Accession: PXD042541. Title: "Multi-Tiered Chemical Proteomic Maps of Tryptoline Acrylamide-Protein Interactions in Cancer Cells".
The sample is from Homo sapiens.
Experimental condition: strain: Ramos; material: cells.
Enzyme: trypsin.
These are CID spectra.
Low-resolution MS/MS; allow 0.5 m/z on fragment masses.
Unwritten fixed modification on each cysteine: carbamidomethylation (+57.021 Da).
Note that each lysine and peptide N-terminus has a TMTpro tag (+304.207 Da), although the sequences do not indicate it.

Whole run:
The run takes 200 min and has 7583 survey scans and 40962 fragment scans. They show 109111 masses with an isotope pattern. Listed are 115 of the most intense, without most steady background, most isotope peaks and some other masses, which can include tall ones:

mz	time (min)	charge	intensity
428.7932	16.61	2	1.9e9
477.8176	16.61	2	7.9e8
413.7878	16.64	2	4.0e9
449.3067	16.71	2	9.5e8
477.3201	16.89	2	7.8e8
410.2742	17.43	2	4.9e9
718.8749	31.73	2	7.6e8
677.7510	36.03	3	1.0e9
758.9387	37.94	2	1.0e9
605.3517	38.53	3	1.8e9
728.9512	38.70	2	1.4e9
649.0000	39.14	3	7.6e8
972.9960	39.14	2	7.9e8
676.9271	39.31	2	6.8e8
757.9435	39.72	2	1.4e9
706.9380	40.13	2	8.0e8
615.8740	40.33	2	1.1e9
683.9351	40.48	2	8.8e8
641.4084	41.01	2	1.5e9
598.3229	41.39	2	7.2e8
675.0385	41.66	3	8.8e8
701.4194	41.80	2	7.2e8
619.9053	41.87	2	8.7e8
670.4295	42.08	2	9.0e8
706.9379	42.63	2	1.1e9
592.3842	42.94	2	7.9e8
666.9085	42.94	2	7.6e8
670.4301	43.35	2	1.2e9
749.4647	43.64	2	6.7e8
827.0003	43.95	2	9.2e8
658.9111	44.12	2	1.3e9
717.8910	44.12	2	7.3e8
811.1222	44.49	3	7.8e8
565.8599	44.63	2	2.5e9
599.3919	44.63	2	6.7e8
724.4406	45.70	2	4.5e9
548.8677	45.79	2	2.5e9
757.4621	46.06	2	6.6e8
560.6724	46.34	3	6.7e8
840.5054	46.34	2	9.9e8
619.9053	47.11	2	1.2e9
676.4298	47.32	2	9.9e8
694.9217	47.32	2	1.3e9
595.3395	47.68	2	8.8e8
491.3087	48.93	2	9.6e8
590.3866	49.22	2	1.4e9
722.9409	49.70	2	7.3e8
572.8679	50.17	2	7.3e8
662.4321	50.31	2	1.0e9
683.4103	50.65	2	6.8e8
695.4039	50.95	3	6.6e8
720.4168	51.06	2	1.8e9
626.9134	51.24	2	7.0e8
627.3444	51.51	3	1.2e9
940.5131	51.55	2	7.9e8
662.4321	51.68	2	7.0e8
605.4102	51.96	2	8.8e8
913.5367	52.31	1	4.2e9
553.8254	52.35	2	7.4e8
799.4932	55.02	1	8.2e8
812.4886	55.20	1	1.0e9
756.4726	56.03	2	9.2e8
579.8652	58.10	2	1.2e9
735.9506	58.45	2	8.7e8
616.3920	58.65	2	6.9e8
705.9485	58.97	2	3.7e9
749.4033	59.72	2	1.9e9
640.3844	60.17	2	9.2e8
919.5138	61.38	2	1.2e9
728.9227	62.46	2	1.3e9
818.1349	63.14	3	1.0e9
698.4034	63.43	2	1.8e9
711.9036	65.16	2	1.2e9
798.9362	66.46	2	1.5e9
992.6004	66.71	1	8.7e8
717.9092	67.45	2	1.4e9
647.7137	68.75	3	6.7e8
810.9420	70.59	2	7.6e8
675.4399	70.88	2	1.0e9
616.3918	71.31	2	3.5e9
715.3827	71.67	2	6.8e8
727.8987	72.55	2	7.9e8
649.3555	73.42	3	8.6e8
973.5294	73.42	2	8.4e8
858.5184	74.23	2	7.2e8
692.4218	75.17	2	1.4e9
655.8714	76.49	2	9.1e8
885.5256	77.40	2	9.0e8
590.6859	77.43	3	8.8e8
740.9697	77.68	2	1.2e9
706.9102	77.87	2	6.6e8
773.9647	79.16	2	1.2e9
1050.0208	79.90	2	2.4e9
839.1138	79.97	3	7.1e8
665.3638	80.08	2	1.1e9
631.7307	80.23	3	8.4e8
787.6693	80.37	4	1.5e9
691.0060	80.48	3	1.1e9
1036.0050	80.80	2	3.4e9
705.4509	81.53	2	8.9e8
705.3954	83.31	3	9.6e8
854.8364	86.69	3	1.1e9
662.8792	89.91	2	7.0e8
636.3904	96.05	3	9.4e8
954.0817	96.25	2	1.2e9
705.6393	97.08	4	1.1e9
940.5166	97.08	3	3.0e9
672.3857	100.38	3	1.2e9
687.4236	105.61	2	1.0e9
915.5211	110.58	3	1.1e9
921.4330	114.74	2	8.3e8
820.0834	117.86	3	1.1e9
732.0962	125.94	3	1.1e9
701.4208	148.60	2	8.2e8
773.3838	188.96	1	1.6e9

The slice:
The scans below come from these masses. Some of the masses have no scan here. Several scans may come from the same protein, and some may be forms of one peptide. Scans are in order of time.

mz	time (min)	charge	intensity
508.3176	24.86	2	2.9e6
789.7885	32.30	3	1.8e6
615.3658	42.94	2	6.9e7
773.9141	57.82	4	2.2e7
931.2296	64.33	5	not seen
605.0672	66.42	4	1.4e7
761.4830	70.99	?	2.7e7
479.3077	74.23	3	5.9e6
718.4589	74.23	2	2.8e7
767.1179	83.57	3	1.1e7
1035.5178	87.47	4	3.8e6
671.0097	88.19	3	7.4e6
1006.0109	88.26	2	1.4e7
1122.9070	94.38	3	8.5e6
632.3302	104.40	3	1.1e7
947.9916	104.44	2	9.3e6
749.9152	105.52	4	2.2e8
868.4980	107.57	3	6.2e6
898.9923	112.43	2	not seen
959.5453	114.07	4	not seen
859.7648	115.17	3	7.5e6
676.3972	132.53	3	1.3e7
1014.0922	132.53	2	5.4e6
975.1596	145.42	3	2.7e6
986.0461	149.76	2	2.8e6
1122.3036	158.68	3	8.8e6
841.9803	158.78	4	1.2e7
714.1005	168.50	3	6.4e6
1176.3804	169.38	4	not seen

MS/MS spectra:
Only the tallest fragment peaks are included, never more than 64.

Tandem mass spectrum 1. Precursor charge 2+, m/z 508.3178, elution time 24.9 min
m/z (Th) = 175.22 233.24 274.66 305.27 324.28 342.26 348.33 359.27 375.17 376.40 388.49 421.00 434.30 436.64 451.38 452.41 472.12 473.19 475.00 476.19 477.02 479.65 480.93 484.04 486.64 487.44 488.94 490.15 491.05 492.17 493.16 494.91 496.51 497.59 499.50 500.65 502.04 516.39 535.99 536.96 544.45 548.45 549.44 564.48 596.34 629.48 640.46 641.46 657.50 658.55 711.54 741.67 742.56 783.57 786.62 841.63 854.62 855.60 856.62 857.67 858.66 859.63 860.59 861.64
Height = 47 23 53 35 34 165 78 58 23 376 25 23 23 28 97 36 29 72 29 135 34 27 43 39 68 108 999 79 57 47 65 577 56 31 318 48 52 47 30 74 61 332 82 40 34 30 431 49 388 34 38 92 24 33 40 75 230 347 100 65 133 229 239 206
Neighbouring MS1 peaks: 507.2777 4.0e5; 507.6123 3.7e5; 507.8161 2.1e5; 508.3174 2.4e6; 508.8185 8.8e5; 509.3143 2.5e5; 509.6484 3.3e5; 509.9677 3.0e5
Labelled peaks: 175.22 y1, 342.26 y3-NH3, 348.33 a1, 359.27 y3, 376.40 b1, 499.50 precursor-H2O^2, 516.39 a3, 544.45 b3, 640.46 y6, 641.46 y6+i, 657.50 b4, 658.55 b4+i, 841.63 b6
Matches:
1) APALPSR 85%
2) APAIPSR 5%
Mass alone cannot separate the I and L versions.

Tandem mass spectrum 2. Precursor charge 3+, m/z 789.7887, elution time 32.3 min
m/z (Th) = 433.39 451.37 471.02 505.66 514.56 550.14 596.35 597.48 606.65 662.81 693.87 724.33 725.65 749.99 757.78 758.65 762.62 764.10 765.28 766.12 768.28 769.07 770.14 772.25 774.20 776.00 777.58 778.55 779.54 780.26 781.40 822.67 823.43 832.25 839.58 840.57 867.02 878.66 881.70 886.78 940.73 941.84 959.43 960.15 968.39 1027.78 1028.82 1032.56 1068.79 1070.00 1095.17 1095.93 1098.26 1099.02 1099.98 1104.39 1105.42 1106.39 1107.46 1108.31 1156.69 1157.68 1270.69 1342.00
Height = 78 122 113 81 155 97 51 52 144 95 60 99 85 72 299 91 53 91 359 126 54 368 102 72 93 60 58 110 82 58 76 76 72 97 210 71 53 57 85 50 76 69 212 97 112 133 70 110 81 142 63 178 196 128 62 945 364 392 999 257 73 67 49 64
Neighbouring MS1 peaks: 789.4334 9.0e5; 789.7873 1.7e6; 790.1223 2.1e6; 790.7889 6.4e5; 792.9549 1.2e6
Labelled peaks: 451.37 y1, 471.02 y3^2, 514.56 b6^2 or y4^2, 550.14 y5^2, 596.35 b2, 597.48 y6-H2O^2, 606.65 y6^2, 724.33 b3, 765.28 y9^2, 839.58 b4, 840.57 b4+i, 886.78 y11^2, 940.73 y3, 959.43 b12^2 or y12-H2O^2, 968.39 y12^2, 1027.78 y4, 1028.82 y4+i, 1156.69 b7, 1157.68 b7+i
Matches:
1) QYQDSTEIASGKK 99%

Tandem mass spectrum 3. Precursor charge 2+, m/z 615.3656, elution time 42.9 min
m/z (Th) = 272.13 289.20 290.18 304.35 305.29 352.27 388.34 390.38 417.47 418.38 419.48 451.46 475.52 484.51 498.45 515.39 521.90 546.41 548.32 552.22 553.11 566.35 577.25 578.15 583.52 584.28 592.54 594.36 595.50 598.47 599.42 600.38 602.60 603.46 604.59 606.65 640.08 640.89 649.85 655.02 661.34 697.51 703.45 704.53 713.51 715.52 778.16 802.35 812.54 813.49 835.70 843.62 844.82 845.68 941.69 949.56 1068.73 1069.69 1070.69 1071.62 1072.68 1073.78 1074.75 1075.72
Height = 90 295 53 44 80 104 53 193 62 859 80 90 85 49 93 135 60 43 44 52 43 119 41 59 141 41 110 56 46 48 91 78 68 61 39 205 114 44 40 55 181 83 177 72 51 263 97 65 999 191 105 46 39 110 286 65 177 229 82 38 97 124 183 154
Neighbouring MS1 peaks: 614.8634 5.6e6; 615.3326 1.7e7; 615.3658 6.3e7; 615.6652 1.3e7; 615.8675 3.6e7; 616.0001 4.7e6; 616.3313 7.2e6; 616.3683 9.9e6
Labelled peaks: 272.13 y2-NH3, 289.20 y2, 390.38 a1, 418.38 b1 or y3, 515.39 y4 or b2, 602.60 b3, 606.65 precursor-H2O^2, 697.51 b4-H2O, 715.52 b4 or y6, 812.54 y7, 813.49 y7+i, 941.69 b6
Matches:
1) LPSIPENR 98%

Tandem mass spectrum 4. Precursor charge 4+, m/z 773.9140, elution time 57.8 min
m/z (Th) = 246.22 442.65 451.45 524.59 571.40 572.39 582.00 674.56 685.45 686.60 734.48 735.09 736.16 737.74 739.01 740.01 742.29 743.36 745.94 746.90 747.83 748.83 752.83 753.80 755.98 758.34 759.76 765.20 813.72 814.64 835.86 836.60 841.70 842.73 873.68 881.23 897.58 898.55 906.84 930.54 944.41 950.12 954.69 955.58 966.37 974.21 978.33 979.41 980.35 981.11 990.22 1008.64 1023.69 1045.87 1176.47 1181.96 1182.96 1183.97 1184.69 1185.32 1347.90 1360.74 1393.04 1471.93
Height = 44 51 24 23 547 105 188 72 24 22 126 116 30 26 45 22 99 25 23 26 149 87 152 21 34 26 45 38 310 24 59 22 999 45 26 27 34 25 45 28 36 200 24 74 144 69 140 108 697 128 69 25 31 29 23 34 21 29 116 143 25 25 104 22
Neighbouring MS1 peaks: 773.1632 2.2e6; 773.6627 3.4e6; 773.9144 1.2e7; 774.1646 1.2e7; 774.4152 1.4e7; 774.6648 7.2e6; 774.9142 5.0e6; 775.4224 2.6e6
Labelled peaks: 246.22 y2, 571.40 y5, 572.39 y5+i, 582.00 b4^2, 674.56 b6^2, 734.48 y10^2, 755.98 b7^2, 813.72 b8^2, 841.70 b13^3 or b9^2, 873.68 y12^2, 930.54 y13^2, 950.12 b16^3, 966.37 y14^2, 978.33 y8, 979.41 y8+i, 1023.69 y15^2, 1347.90 b6
Matches:
1) KFYDANYDGKEYDPVEAR 99%

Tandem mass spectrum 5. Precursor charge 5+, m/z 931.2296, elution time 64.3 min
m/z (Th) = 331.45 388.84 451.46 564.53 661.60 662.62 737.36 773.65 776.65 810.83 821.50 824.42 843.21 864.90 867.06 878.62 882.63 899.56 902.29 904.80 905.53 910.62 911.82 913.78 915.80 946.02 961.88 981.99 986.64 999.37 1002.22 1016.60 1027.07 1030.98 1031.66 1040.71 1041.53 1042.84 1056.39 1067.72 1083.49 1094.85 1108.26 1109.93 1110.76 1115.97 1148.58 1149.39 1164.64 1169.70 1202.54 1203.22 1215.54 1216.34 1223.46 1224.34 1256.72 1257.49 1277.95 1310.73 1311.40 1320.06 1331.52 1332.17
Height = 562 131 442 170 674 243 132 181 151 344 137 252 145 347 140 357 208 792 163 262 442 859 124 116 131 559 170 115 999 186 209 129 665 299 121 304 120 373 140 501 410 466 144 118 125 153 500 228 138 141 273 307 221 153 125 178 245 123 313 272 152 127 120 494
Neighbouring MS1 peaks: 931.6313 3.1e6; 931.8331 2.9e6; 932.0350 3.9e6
Labelled peaks: -
Matches: unassigned

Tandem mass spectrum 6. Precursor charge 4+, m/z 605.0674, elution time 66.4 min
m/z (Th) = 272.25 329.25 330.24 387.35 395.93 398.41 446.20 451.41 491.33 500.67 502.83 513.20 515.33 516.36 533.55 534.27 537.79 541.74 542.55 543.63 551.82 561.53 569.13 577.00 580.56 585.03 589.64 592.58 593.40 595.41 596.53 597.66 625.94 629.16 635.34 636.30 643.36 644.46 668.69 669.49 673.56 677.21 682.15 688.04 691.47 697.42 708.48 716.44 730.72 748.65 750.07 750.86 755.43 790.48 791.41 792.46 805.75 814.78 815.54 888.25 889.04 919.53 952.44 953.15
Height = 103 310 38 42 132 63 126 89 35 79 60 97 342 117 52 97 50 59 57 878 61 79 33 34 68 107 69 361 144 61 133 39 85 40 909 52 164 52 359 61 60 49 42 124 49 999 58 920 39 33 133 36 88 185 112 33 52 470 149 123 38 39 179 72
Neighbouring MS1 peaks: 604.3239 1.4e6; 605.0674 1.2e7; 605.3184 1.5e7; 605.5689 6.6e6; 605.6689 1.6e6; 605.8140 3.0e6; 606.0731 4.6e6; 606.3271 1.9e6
Labelled peaks: 272.25 y2, 329.25 y3, 395.93 y6^2 or b4-H2O^2, 515.33 y4, 516.36 y4+i, 541.74 y8^2, 543.63 b11^3, 592.58 b12^3, 635.34 b13^3, 643.36 y5, 644.46 y5+i, 668.69 b9^2, 697.42 y11^2, 716.44 b15^3, 750.07 b10^2, 790.48 y6, 791.41 y6+i, 814.78 b11^2, 888.25 b12^2, 919.53 y7, 952.44 b13^2
Matches:
1) RIPHTDPVDYEFQWGPR 99%

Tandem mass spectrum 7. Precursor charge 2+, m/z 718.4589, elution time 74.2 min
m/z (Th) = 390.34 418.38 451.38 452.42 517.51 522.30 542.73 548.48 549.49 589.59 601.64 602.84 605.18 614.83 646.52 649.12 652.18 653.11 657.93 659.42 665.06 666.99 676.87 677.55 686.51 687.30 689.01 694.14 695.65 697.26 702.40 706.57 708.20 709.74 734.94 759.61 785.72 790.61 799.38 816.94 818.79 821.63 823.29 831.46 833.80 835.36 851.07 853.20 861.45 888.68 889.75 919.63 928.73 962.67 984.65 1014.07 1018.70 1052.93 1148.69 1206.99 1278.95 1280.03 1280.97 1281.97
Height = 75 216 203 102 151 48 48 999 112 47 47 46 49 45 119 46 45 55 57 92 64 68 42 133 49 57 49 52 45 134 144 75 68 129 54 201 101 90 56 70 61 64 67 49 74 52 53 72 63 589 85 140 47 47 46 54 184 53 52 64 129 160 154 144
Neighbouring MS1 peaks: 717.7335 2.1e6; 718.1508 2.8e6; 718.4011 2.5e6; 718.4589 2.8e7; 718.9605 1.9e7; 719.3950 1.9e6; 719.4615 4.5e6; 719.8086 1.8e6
Labelled peaks: 390.34 a1, 418.38 b1, 451.38 y1, 517.51 b2, 548.48 y2, 549.49 y2+i, 646.52 b3, 659.42 y3-H2O, 677.55 y3, 709.74 precursor-H2O^2, 759.61 b4, 790.61 y4, 888.68 b5, 889.75 b5+i, 919.63 y5, 1018.70 y6
Matches:
1) LVELEPK 99%

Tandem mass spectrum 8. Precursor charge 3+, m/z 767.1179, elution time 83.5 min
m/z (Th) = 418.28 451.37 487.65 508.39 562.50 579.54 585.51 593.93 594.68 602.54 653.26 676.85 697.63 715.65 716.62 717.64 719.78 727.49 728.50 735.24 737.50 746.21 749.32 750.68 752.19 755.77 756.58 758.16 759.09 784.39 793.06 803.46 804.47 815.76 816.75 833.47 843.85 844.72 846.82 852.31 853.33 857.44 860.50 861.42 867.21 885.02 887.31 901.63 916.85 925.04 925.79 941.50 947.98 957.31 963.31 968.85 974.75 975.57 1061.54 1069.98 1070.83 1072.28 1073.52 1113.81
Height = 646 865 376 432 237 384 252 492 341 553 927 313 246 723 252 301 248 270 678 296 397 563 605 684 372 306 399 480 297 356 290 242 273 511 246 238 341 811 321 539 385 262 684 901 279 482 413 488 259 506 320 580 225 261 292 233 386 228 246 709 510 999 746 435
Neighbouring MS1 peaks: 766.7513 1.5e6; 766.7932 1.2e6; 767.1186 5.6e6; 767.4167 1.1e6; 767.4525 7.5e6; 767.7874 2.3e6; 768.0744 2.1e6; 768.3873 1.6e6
Labelled peaks: 418.28 b1, 451.37 y1, 562.50 y2-NH3, 579.54 y2, 593.93 y8^2, 602.54 b3, 697.63 b4-H2O, 715.65 b4, 728.50 y11^2, 749.32 b12^2, 803.46 y4, 844.72 b5, 860.50 y5, 861.42 b14^2, 885.02 y14^2, 901.63 b6, 925.04 b15^2, 941.50 y15^2, 974.75 y6, 975.57 y6+i, 1113.81 b8
Matches:
1) IIAIEGPDLVNGSHQK 99%

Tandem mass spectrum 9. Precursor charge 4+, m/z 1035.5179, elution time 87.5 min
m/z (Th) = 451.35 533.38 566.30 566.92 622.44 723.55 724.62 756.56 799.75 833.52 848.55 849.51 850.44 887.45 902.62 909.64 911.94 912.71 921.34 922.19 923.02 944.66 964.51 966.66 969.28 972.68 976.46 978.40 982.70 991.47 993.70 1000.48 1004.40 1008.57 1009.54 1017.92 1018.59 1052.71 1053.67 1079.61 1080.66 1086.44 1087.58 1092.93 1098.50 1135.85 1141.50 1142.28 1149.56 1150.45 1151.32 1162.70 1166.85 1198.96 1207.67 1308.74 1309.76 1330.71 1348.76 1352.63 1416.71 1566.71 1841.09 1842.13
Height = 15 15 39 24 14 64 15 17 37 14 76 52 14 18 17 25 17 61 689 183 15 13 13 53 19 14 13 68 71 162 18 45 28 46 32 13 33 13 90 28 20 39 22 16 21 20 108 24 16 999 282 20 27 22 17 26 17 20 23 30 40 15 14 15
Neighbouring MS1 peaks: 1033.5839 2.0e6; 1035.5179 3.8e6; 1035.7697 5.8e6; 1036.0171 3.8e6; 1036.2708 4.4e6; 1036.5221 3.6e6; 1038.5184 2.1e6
Labelled peaks: 848.55 y7, 849.51 y7+i, 921.34 y16^2, 978.40 b17^2, 991.47 y8-NH3, 1008.57 y8, 1009.54 y8+i, 1079.61 y9, 1080.66 y9+i, 1086.44 b19^2, 1141.50 b20-H2O^2 or y20-NH3^2, 1150.45 b20^2, 1198.96 b21^2, 1308.74 y11, 1309.76 y11+i, 1352.63 b24^2, 1416.71 b25^2
Matches:
1) AFPQLGGRPGPEGEGSLESQPPPLQTQACPESSCLR 90%

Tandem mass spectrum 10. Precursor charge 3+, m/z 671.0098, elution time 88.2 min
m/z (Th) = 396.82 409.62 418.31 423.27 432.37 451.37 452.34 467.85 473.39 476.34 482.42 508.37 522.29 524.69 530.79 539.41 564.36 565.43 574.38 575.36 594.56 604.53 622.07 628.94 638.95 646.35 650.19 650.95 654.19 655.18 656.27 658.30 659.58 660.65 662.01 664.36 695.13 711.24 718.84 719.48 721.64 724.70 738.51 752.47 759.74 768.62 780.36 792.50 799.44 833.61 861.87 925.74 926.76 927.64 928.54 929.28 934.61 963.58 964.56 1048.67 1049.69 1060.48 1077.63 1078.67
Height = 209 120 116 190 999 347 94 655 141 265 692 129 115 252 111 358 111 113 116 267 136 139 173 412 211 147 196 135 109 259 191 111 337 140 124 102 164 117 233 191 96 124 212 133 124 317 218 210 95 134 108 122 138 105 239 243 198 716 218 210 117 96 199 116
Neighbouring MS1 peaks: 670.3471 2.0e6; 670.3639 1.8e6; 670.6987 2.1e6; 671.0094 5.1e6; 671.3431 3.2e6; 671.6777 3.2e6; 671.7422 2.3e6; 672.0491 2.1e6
Labelled peaks: 418.31 b1, 432.37 b5^2, 467.85 b6^2, 476.34 y3, 482.42 y7^2, 539.41 y8^2, 575.36 y4, 738.51 y5, 768.62 b11^2, 792.50 b4, 934.61 b6, 963.58 y7, 964.56 y7+i, 1048.67 b7, 1049.69 b7+i, 1077.63 y8, 1078.67 y8+i
Matches:
1) IMDQAANPQYVWDR 99%

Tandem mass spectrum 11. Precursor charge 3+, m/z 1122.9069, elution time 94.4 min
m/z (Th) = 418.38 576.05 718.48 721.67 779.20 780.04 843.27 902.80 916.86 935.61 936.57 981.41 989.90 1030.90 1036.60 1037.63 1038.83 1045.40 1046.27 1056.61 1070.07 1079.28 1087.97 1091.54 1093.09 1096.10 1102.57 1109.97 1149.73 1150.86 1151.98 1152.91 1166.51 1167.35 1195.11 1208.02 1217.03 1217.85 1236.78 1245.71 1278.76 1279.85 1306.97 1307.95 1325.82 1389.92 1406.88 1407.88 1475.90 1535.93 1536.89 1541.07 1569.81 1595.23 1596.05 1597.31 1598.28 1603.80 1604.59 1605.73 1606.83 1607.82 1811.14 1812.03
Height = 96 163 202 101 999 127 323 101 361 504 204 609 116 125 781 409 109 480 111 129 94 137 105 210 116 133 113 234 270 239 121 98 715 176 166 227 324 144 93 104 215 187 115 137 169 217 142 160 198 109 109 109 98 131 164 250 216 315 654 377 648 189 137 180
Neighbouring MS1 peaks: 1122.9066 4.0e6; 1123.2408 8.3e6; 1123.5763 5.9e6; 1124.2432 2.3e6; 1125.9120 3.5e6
Labelled peaks: 418.38 b1, 576.05 b5^2, 718.48 y8, 721.67 b8^2, 779.20 b9^2, 843.27 b10^2, 916.86 b11^2, 935.61 y10, 936.57 y10+i, 981.41 b12^2, 1036.60 y11, 1037.63 y11+i, 1045.40 b13^2, 1109.97 b14^2, 1149.73 y12, 1166.51 b15^2, 1217.03 b16^2, 1278.76 y13, 1279.85 y13+i, 1406.88 y14, 1535.93 y15, 1536.89 y15+i
Matches:
1) LNKGEGFSDQFEQEITGCGASSGALR 99%

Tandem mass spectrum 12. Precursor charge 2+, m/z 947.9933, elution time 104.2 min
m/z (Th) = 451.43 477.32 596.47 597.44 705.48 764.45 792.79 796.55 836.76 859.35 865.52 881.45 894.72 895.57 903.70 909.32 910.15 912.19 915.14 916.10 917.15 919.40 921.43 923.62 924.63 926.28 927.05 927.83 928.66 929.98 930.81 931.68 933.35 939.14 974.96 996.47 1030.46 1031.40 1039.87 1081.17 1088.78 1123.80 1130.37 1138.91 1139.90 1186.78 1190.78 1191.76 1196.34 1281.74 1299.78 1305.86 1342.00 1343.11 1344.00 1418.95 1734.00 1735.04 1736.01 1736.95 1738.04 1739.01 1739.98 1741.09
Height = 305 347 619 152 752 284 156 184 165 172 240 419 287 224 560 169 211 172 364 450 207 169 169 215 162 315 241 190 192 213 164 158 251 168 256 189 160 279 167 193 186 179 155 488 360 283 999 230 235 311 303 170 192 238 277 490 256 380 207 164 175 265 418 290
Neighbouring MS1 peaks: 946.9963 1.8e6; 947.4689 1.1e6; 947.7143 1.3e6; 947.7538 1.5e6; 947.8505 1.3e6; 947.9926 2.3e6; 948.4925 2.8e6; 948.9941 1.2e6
Labelled peaks: 477.32 b2, 596.47 y5, 597.44 y5+i, 705.48 b4, 764.45 a5, 796.55 y7, 939.14 precursor-H2O^2, 1186.78 b8, 1190.78 y10, 1191.76 y10+i, 1281.74 b9-H2O, 1299.78 b9, 1305.86 y11, 1418.95 y12
Matches:
1) GDLDSCFSLPNIPR 98%

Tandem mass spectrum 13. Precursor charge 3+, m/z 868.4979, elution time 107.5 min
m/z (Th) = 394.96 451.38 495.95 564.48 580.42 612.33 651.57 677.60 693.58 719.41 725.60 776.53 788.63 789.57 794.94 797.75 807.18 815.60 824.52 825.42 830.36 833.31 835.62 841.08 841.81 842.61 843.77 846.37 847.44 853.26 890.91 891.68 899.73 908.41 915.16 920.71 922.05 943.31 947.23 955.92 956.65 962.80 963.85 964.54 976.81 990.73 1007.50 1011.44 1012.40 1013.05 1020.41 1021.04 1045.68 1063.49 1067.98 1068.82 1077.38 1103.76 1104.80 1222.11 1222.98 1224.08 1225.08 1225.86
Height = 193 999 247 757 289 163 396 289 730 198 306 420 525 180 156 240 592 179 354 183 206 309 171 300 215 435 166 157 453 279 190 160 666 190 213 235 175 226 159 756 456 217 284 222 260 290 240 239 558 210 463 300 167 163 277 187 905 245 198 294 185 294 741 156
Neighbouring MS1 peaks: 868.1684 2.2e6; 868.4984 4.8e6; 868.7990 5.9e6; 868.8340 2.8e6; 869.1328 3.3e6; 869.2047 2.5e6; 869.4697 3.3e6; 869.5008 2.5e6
Labelled peaks: 394.96 y4^2, 451.38 y1, 564.48 y2, 651.57 y3, 788.63 y4, 789.57 y4+i, 794.94 b11^2, 899.73 b13-H2O^2, 990.73 b6, 1020.41 b15^2, 1077.38 b16^2, 1103.76 b7, 1104.80 b7+i
Matches:
1) DLETQVIQLN[Deamidated]EQVHSLK 50%
2) DLETQVIQ[Deamidated]LNEQVHSLK 25%
3) DLETQVIQLNEQVHSLK with an M+1 precursor 10%
4) DLETQVIQLNEQ[Deamidated]VHSLK 10%

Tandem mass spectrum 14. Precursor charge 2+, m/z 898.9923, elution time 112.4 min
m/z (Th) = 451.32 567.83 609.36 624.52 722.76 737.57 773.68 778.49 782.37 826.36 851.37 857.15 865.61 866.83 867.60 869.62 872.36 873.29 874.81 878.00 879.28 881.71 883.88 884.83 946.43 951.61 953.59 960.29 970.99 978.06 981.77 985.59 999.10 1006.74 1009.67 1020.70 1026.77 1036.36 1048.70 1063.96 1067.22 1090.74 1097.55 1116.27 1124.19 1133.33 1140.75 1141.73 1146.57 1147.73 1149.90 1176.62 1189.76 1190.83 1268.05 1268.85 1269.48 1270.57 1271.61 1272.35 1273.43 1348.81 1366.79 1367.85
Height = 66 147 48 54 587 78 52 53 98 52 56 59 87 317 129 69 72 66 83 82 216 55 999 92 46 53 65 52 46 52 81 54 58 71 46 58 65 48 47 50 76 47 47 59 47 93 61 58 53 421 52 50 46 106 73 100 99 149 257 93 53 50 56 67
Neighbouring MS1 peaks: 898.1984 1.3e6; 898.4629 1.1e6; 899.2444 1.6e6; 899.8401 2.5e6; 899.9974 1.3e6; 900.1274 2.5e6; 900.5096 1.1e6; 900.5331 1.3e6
Labelled peaks: -
Matches: not identified

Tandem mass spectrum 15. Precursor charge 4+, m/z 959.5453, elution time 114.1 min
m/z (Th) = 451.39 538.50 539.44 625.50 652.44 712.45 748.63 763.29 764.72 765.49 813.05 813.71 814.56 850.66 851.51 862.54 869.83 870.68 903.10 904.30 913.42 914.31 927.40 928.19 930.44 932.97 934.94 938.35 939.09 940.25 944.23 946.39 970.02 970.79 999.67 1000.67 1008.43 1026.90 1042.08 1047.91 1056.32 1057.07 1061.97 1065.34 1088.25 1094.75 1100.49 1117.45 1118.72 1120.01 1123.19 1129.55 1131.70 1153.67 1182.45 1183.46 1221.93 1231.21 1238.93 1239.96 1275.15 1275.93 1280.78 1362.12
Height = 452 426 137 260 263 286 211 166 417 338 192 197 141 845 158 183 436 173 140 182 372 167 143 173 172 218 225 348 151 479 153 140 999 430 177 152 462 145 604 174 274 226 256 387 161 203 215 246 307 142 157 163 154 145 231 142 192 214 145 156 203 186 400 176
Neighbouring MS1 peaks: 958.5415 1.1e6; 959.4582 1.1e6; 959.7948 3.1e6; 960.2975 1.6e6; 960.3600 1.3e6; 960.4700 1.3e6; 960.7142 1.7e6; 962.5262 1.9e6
Labelled peaks: 451.39 y1, 538.50 y2, 539.44 y2+i, 625.50 y3, 712.45 y4, 764.72 b8^2, 813.05 b9^2, 850.66 b2, 851.51 b2+i, 869.83 b10^2, 913.42 b11^2, 999.67 y7, 1061.97 b14^2, 1182.45 b16^2, 1362.12 b20^2
Matches:
1) KLPEPEPQPLSLPSLQNASSLDATSSSK with an M+1 precursor 90%
2) KLPEPEPQ[Deamidated]PLSLPSLQNASSLDATSSSK 5%
Deamidation and a 13C precursor both add about 1 Da.

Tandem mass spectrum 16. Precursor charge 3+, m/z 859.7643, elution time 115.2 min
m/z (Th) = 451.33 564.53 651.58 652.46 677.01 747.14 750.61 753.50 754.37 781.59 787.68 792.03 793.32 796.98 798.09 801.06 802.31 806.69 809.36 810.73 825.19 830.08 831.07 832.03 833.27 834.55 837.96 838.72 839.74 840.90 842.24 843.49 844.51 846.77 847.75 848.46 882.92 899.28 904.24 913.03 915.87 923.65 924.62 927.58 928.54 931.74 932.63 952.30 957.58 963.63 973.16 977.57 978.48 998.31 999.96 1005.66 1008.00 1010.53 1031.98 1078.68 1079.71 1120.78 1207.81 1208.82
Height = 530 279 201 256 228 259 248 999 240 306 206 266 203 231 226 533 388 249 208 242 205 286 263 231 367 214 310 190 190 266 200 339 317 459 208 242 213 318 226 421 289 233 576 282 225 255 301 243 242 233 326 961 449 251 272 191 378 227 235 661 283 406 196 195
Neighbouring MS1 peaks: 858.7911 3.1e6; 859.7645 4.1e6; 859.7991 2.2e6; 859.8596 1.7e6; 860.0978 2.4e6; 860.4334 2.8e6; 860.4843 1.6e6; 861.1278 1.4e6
Labelled peaks: 451.33 y3, 652.46 b3, 677.01 b9-H2O^2, 750.61 b10^2, 753.50 b4, 754.37 b4+i, 781.59 y6, 792.03 b11-H2O^2, 801.06 b11^2, 899.28 b13^2, 913.03 y15^2, 963.63 y16^2, 977.57 y8, 978.48 y8+i, 999.96 b15^2, 1010.53 b6, 1078.68 y9, 1079.71 y9+i, 1120.78 b17^2
Matches:
1) SFLTPCCSLETPVDSQLYR 90%

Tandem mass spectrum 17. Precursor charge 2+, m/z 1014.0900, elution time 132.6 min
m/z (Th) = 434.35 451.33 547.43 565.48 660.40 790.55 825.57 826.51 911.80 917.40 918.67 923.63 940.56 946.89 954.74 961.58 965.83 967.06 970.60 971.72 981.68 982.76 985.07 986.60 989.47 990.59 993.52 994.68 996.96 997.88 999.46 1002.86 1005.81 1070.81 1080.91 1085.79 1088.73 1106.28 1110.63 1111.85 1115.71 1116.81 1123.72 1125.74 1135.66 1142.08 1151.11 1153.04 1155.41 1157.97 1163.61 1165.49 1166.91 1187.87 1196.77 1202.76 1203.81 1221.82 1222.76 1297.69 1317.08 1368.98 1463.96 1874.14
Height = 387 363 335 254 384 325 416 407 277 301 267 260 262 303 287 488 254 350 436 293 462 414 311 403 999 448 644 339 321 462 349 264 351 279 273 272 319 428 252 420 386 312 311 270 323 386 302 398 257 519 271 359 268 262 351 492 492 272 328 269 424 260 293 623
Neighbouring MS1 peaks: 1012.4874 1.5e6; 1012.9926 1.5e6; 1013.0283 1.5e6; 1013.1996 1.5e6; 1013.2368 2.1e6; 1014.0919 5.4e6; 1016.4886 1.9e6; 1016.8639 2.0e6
Labelled peaks: 434.35 b1, 451.33 y1, 547.43 b2, 565.48 y2, 660.40 b3, 825.57 y4, 917.40 b5, 923.63 y5-NH3, 940.56 y5, 1070.81 b7-NH3, 1110.63 y7, 1202.76 b8, 1221.82 y8-NH3, 1297.69 b9-H2O, 1463.96 y10-NH3
Matches:
1) EIIEQGIDLFNK 99%

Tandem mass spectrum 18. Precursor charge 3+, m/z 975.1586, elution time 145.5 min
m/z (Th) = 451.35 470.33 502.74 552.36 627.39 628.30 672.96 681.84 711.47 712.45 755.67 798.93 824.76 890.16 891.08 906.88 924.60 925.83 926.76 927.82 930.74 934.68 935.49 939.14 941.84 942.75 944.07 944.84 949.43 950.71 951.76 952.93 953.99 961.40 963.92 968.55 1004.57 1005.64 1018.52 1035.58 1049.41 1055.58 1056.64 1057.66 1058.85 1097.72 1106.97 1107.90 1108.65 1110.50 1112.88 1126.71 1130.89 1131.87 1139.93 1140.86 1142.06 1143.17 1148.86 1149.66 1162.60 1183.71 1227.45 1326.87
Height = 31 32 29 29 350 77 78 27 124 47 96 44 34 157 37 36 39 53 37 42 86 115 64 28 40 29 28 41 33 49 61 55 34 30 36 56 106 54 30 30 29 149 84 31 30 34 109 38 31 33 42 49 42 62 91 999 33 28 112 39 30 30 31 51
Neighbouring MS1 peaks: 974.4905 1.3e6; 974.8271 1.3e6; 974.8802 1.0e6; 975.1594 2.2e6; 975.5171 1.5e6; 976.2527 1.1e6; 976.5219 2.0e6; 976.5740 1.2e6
Labelled peaks: 470.33 y4, 711.47 y7, 712.45 y7+i, 755.67 b12^2, 890.16 b15-H2O^2, 934.68 b16^2, 968.55 y9, 1004.57 b7, 1005.64 b7+i, 1055.58 y10, 1056.64 y10+i, 1106.97 b19^2, 1126.71 y11, 1162.60 b9, 1183.71 b21^2
Matches:
1) DGDELGISASLFSSLASPCPGSPTPR with an M+1 precursor 90%

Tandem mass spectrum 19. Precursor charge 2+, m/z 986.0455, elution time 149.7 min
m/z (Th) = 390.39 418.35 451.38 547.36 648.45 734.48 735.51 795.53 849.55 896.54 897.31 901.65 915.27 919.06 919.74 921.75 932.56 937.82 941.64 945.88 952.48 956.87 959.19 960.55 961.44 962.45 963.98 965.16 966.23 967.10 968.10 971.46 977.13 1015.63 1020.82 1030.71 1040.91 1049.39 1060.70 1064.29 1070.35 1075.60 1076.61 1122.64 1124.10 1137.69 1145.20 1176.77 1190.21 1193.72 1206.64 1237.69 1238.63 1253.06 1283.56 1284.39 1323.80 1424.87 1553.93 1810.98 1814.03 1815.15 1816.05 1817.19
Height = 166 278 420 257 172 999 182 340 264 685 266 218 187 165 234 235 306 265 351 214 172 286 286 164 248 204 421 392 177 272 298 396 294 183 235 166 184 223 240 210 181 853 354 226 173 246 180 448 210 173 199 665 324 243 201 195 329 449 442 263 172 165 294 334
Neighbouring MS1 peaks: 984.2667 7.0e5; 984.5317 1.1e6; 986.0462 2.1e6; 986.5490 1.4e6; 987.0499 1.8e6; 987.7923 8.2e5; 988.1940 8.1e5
Labelled peaks: 390.39 a1, 418.35 b1, 451.38 y3, 547.36 b2, 648.45 b3, 734.48 y6, 735.51 y6+i, 795.53 b4, 849.55 y7, 896.54 b5, 960.55 y8-H2O, 977.13 precursor-H2O^2, 1075.60 y9, 1076.61 y9+i, 1122.64 b7, 1176.77 y10, 1237.69 b8, 1238.63 b8+i, 1323.80 y11, 1424.87 y12, 1553.93 y13
Matches:
1) LETFTPEDIVALYR 99%

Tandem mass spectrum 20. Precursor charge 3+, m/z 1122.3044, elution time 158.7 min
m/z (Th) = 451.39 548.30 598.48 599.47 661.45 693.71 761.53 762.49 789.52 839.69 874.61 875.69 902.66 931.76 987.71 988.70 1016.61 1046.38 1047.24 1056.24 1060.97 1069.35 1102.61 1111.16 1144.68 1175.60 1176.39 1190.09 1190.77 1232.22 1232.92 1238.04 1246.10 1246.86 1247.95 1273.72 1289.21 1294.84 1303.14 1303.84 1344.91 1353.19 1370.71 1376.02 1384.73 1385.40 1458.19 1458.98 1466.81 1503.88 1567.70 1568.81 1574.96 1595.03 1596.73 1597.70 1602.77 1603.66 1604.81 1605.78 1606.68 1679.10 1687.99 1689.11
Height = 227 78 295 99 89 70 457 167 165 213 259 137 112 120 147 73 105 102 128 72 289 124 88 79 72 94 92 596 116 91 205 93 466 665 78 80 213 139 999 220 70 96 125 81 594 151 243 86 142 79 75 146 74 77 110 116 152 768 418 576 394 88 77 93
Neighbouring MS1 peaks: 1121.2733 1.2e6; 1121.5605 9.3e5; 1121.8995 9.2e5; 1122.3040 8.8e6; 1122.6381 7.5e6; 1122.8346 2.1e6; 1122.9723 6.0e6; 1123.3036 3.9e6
Labelled peaks: 451.39 y1, 548.30 b2, 598.48 y2, 599.47 y2+i, 661.45 b3, 761.53 y3, 762.49 y3+i, 789.52 b4, 839.69 y8^2, 874.61 y4, 875.69 y4+i, 902.66 b5, 931.76 y10^2, 987.71 y5, 988.70 y5+i, 1016.61 b6, 1060.97 b13^2, 1111.16 y13^2, 1144.68 b7, 1175.60 y14^2, 1190.09 b15^2, 1232.22 y15^2, 1246.10 b16^2, 1273.72 b8, 1289.21 y16^2, 1303.14 b17^2, 1353.19 y17^2, 1384.73 b18^2, 1466.81 y19^2, 1503.88 b10, 1574.96 b11, 1687.99 b12, 1689.11 b12+i
Matches:
1) ENLQLNQETEAIKEELLYFK 99%

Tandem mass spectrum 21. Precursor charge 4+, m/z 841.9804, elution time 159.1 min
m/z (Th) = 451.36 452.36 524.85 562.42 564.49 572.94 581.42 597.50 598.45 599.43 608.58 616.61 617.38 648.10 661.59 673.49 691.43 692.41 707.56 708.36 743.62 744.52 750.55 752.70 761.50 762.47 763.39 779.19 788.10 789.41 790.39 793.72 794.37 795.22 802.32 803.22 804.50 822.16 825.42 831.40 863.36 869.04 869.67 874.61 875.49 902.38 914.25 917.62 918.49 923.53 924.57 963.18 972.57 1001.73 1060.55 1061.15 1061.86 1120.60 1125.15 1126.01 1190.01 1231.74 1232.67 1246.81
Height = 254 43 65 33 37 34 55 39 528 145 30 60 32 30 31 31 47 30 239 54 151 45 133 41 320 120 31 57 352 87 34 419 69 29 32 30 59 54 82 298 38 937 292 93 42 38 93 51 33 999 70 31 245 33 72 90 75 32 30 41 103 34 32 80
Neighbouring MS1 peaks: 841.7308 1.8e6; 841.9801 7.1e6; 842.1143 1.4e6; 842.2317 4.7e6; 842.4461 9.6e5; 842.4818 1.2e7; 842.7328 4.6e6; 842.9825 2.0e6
Same neutral mass as scan 20, at another charge and at about the same time. Shared peaks include that scan's b4, b15^2, y1, y2, y3 and y4.
Labelled peaks: 451.36 y1, 452.36 y1+i, 581.42 y2-NH3, 598.45 y2, 599.43 y2+i, 743.62 b10-H2O^2, 761.50 y3, 762.47 y3+i, 788.10 b11^2, 789.41 b4, 790.39 b4+i, 874.61 y4, 875.49 y4+i, 1125.15 b14^2, 1190.01 b15^2
Matches:
1) ENLQLNQETEAIKEELLYFK 99%

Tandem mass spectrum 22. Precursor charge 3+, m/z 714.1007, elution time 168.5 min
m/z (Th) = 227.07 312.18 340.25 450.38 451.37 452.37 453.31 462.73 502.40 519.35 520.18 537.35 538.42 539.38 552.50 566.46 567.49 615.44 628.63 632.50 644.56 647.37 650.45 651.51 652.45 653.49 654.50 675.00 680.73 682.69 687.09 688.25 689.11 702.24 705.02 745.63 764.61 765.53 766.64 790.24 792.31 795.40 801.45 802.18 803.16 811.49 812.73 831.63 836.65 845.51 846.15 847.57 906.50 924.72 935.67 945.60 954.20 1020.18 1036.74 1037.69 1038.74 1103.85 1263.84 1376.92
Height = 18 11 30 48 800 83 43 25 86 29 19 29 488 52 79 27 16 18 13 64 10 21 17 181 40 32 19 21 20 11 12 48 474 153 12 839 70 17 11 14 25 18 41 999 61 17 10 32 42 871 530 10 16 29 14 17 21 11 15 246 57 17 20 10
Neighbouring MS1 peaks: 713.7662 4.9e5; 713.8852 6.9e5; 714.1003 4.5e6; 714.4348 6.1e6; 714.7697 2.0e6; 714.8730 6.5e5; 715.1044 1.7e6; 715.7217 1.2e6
Labelled peaks: 451.37 y1, 452.37 y1+i, 519.35 b6^2, 538.42 y2, 539.38 y2+i, 552.50 y7^2, 632.50 b8^2, 651.51 y3, 652.45 y3+i, 689.11 b9^2, 745.63 b10^2, 764.61 y4, 765.53 y4+i, 802.18 b11^2, 811.49 b4, 836.65 b12-H2O^2, 845.51 b12^2, 924.72 b5, 1037.69 b6, 1038.74 b6+i, 1263.84 b8
Matches:
1) TFEEILPEIIISK 99%

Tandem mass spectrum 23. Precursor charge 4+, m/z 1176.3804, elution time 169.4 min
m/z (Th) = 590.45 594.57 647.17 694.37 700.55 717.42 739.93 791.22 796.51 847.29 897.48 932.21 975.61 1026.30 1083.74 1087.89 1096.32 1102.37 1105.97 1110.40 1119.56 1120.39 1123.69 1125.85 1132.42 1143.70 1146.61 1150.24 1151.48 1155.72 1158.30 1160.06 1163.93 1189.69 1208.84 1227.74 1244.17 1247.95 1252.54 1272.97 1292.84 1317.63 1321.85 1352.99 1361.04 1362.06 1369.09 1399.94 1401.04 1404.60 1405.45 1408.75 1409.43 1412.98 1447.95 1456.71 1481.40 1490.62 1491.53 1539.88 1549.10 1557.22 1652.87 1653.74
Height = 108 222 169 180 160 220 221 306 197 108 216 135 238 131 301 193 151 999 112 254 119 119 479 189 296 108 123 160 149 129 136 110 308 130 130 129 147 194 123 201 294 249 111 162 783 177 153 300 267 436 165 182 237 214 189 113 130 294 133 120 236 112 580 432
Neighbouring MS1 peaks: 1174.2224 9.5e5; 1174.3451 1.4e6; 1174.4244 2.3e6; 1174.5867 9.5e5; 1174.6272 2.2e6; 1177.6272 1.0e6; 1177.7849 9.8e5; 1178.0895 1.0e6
Labelled peaks: 717.42 b3, 791.22 y9^2, 975.61 y13^2, 1102.37 y26^3, 1125.85 b17^2, 1399.94 b9, 1401.04 b9+i, 1412.98 b23^2
Matches:
1) EPWPLMELVPLDPENGQTSGEEAGLQPSKDEGVLK 60%

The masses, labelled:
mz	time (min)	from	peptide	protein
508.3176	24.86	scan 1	APALPSR	DENND1C (or a close relative)
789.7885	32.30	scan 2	QYQDSTEIASGKK	CEP120
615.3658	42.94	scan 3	LPSIPENR	DENND1C (or a close relative)
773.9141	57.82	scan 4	KFYDANYDGKEYDPVEAR	MAPRE2
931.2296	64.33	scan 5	unlabelled	-
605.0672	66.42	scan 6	RIPHTDPVDYEFQWGPR	NSMCE3
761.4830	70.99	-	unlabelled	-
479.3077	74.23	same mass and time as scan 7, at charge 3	LVELEPK	NSMCE3
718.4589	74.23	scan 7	LVELEPK	NSMCE3
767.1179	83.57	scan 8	IIAIEGPDLVNGSHQK	HASPIN
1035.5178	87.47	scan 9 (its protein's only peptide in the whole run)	AFPQLGGRPGPEGEGSLESQPPPLQTQACPESSCLR	HEXIM1 (rests on one peptide)
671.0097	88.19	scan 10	IMDQAANPQYVWDR	CLASP1
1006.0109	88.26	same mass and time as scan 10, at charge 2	IMDQAANPQYVWDR	CLASP1
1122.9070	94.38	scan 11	LNKGEGFSDQFEQEITGCGASSGALR	DENND1C
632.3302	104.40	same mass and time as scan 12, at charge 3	GDLDSCFSLPNIPR	DENND1C
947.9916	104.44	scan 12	GDLDSCFSLPNIPR	DENND1C
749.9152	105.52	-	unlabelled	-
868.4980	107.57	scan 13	DLETQVIQLN[Deamidated]EQVHSLK (modification uncertain)	MAPRE2
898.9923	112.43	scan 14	unlabelled	-
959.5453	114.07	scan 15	KLPEPEPQPLSLPSLQNASSLDATSSSK with an M+1 precursor	DENND1C
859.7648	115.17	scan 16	SFLTPCCSLETPVDSQLYR	FASTKD3
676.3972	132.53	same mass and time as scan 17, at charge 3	EIIEQGIDLFNK	ARFGEF1
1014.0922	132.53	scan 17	EIIEQGIDLFNK	ARFGEF1
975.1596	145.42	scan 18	DGDELGISASLFSSLASPCPGSPTPR with an M+1 precursor	HASPIN
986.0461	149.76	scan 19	LETFTPEDIVALYR	FASTKD3
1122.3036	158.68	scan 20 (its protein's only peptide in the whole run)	ENLQLNQETEAIKEELLYFK	PTER (rests on one peptide)
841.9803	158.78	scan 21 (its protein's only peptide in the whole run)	ENLQLNQETEAIKEELLYFK	PTER (rests on one peptide)
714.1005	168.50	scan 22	TFEEILPEIIISK	HASPIN
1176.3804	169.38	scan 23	EPWPLMELVPLDPENGQTSGEEAGLQPSKDEGVLK (uncertain)	RPS6KA1, if the peptide is right

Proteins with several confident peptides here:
- Scans 1, 3, 11, 12 and 15: 5 peptides of DENN domain-containing protein 1C (DENND1C, Q8IV53). These scans cover residues 183-190, 395-420, 483-489, 589-602 and 609-636 of its 801 residues. 2 of the peptides could also come from a close relative.
- Scans 4 and 13: 2 peptides of Microtubule-associated protein RP/EB family member 2 (MAPRE2, Q15555). These scans cover residues 156-173 and 239-255 of its 327 residues.
- Scans 6 and 7: 2 peptides of Non-structural maintenance of chromosomes element 3 homolog (NSMCE3, Q96MG7). These scans cover residues 142-148 and 237-253 of its 304 residues.
- Scans 8, 18 and 22: 3 peptides of Serine/threonine-protein kinase haspin (HASPIN, Q8TF76). These scans cover residues 158-183 and 512-540 of its 798 residues.
- Scans 16 and 19: 2 peptides of FAST kinase domain-containing protein 3, mitochondrial (FASTKD3, Q14CZ7). These scans cover residues 248-261 and 520-538 of its 662 residues.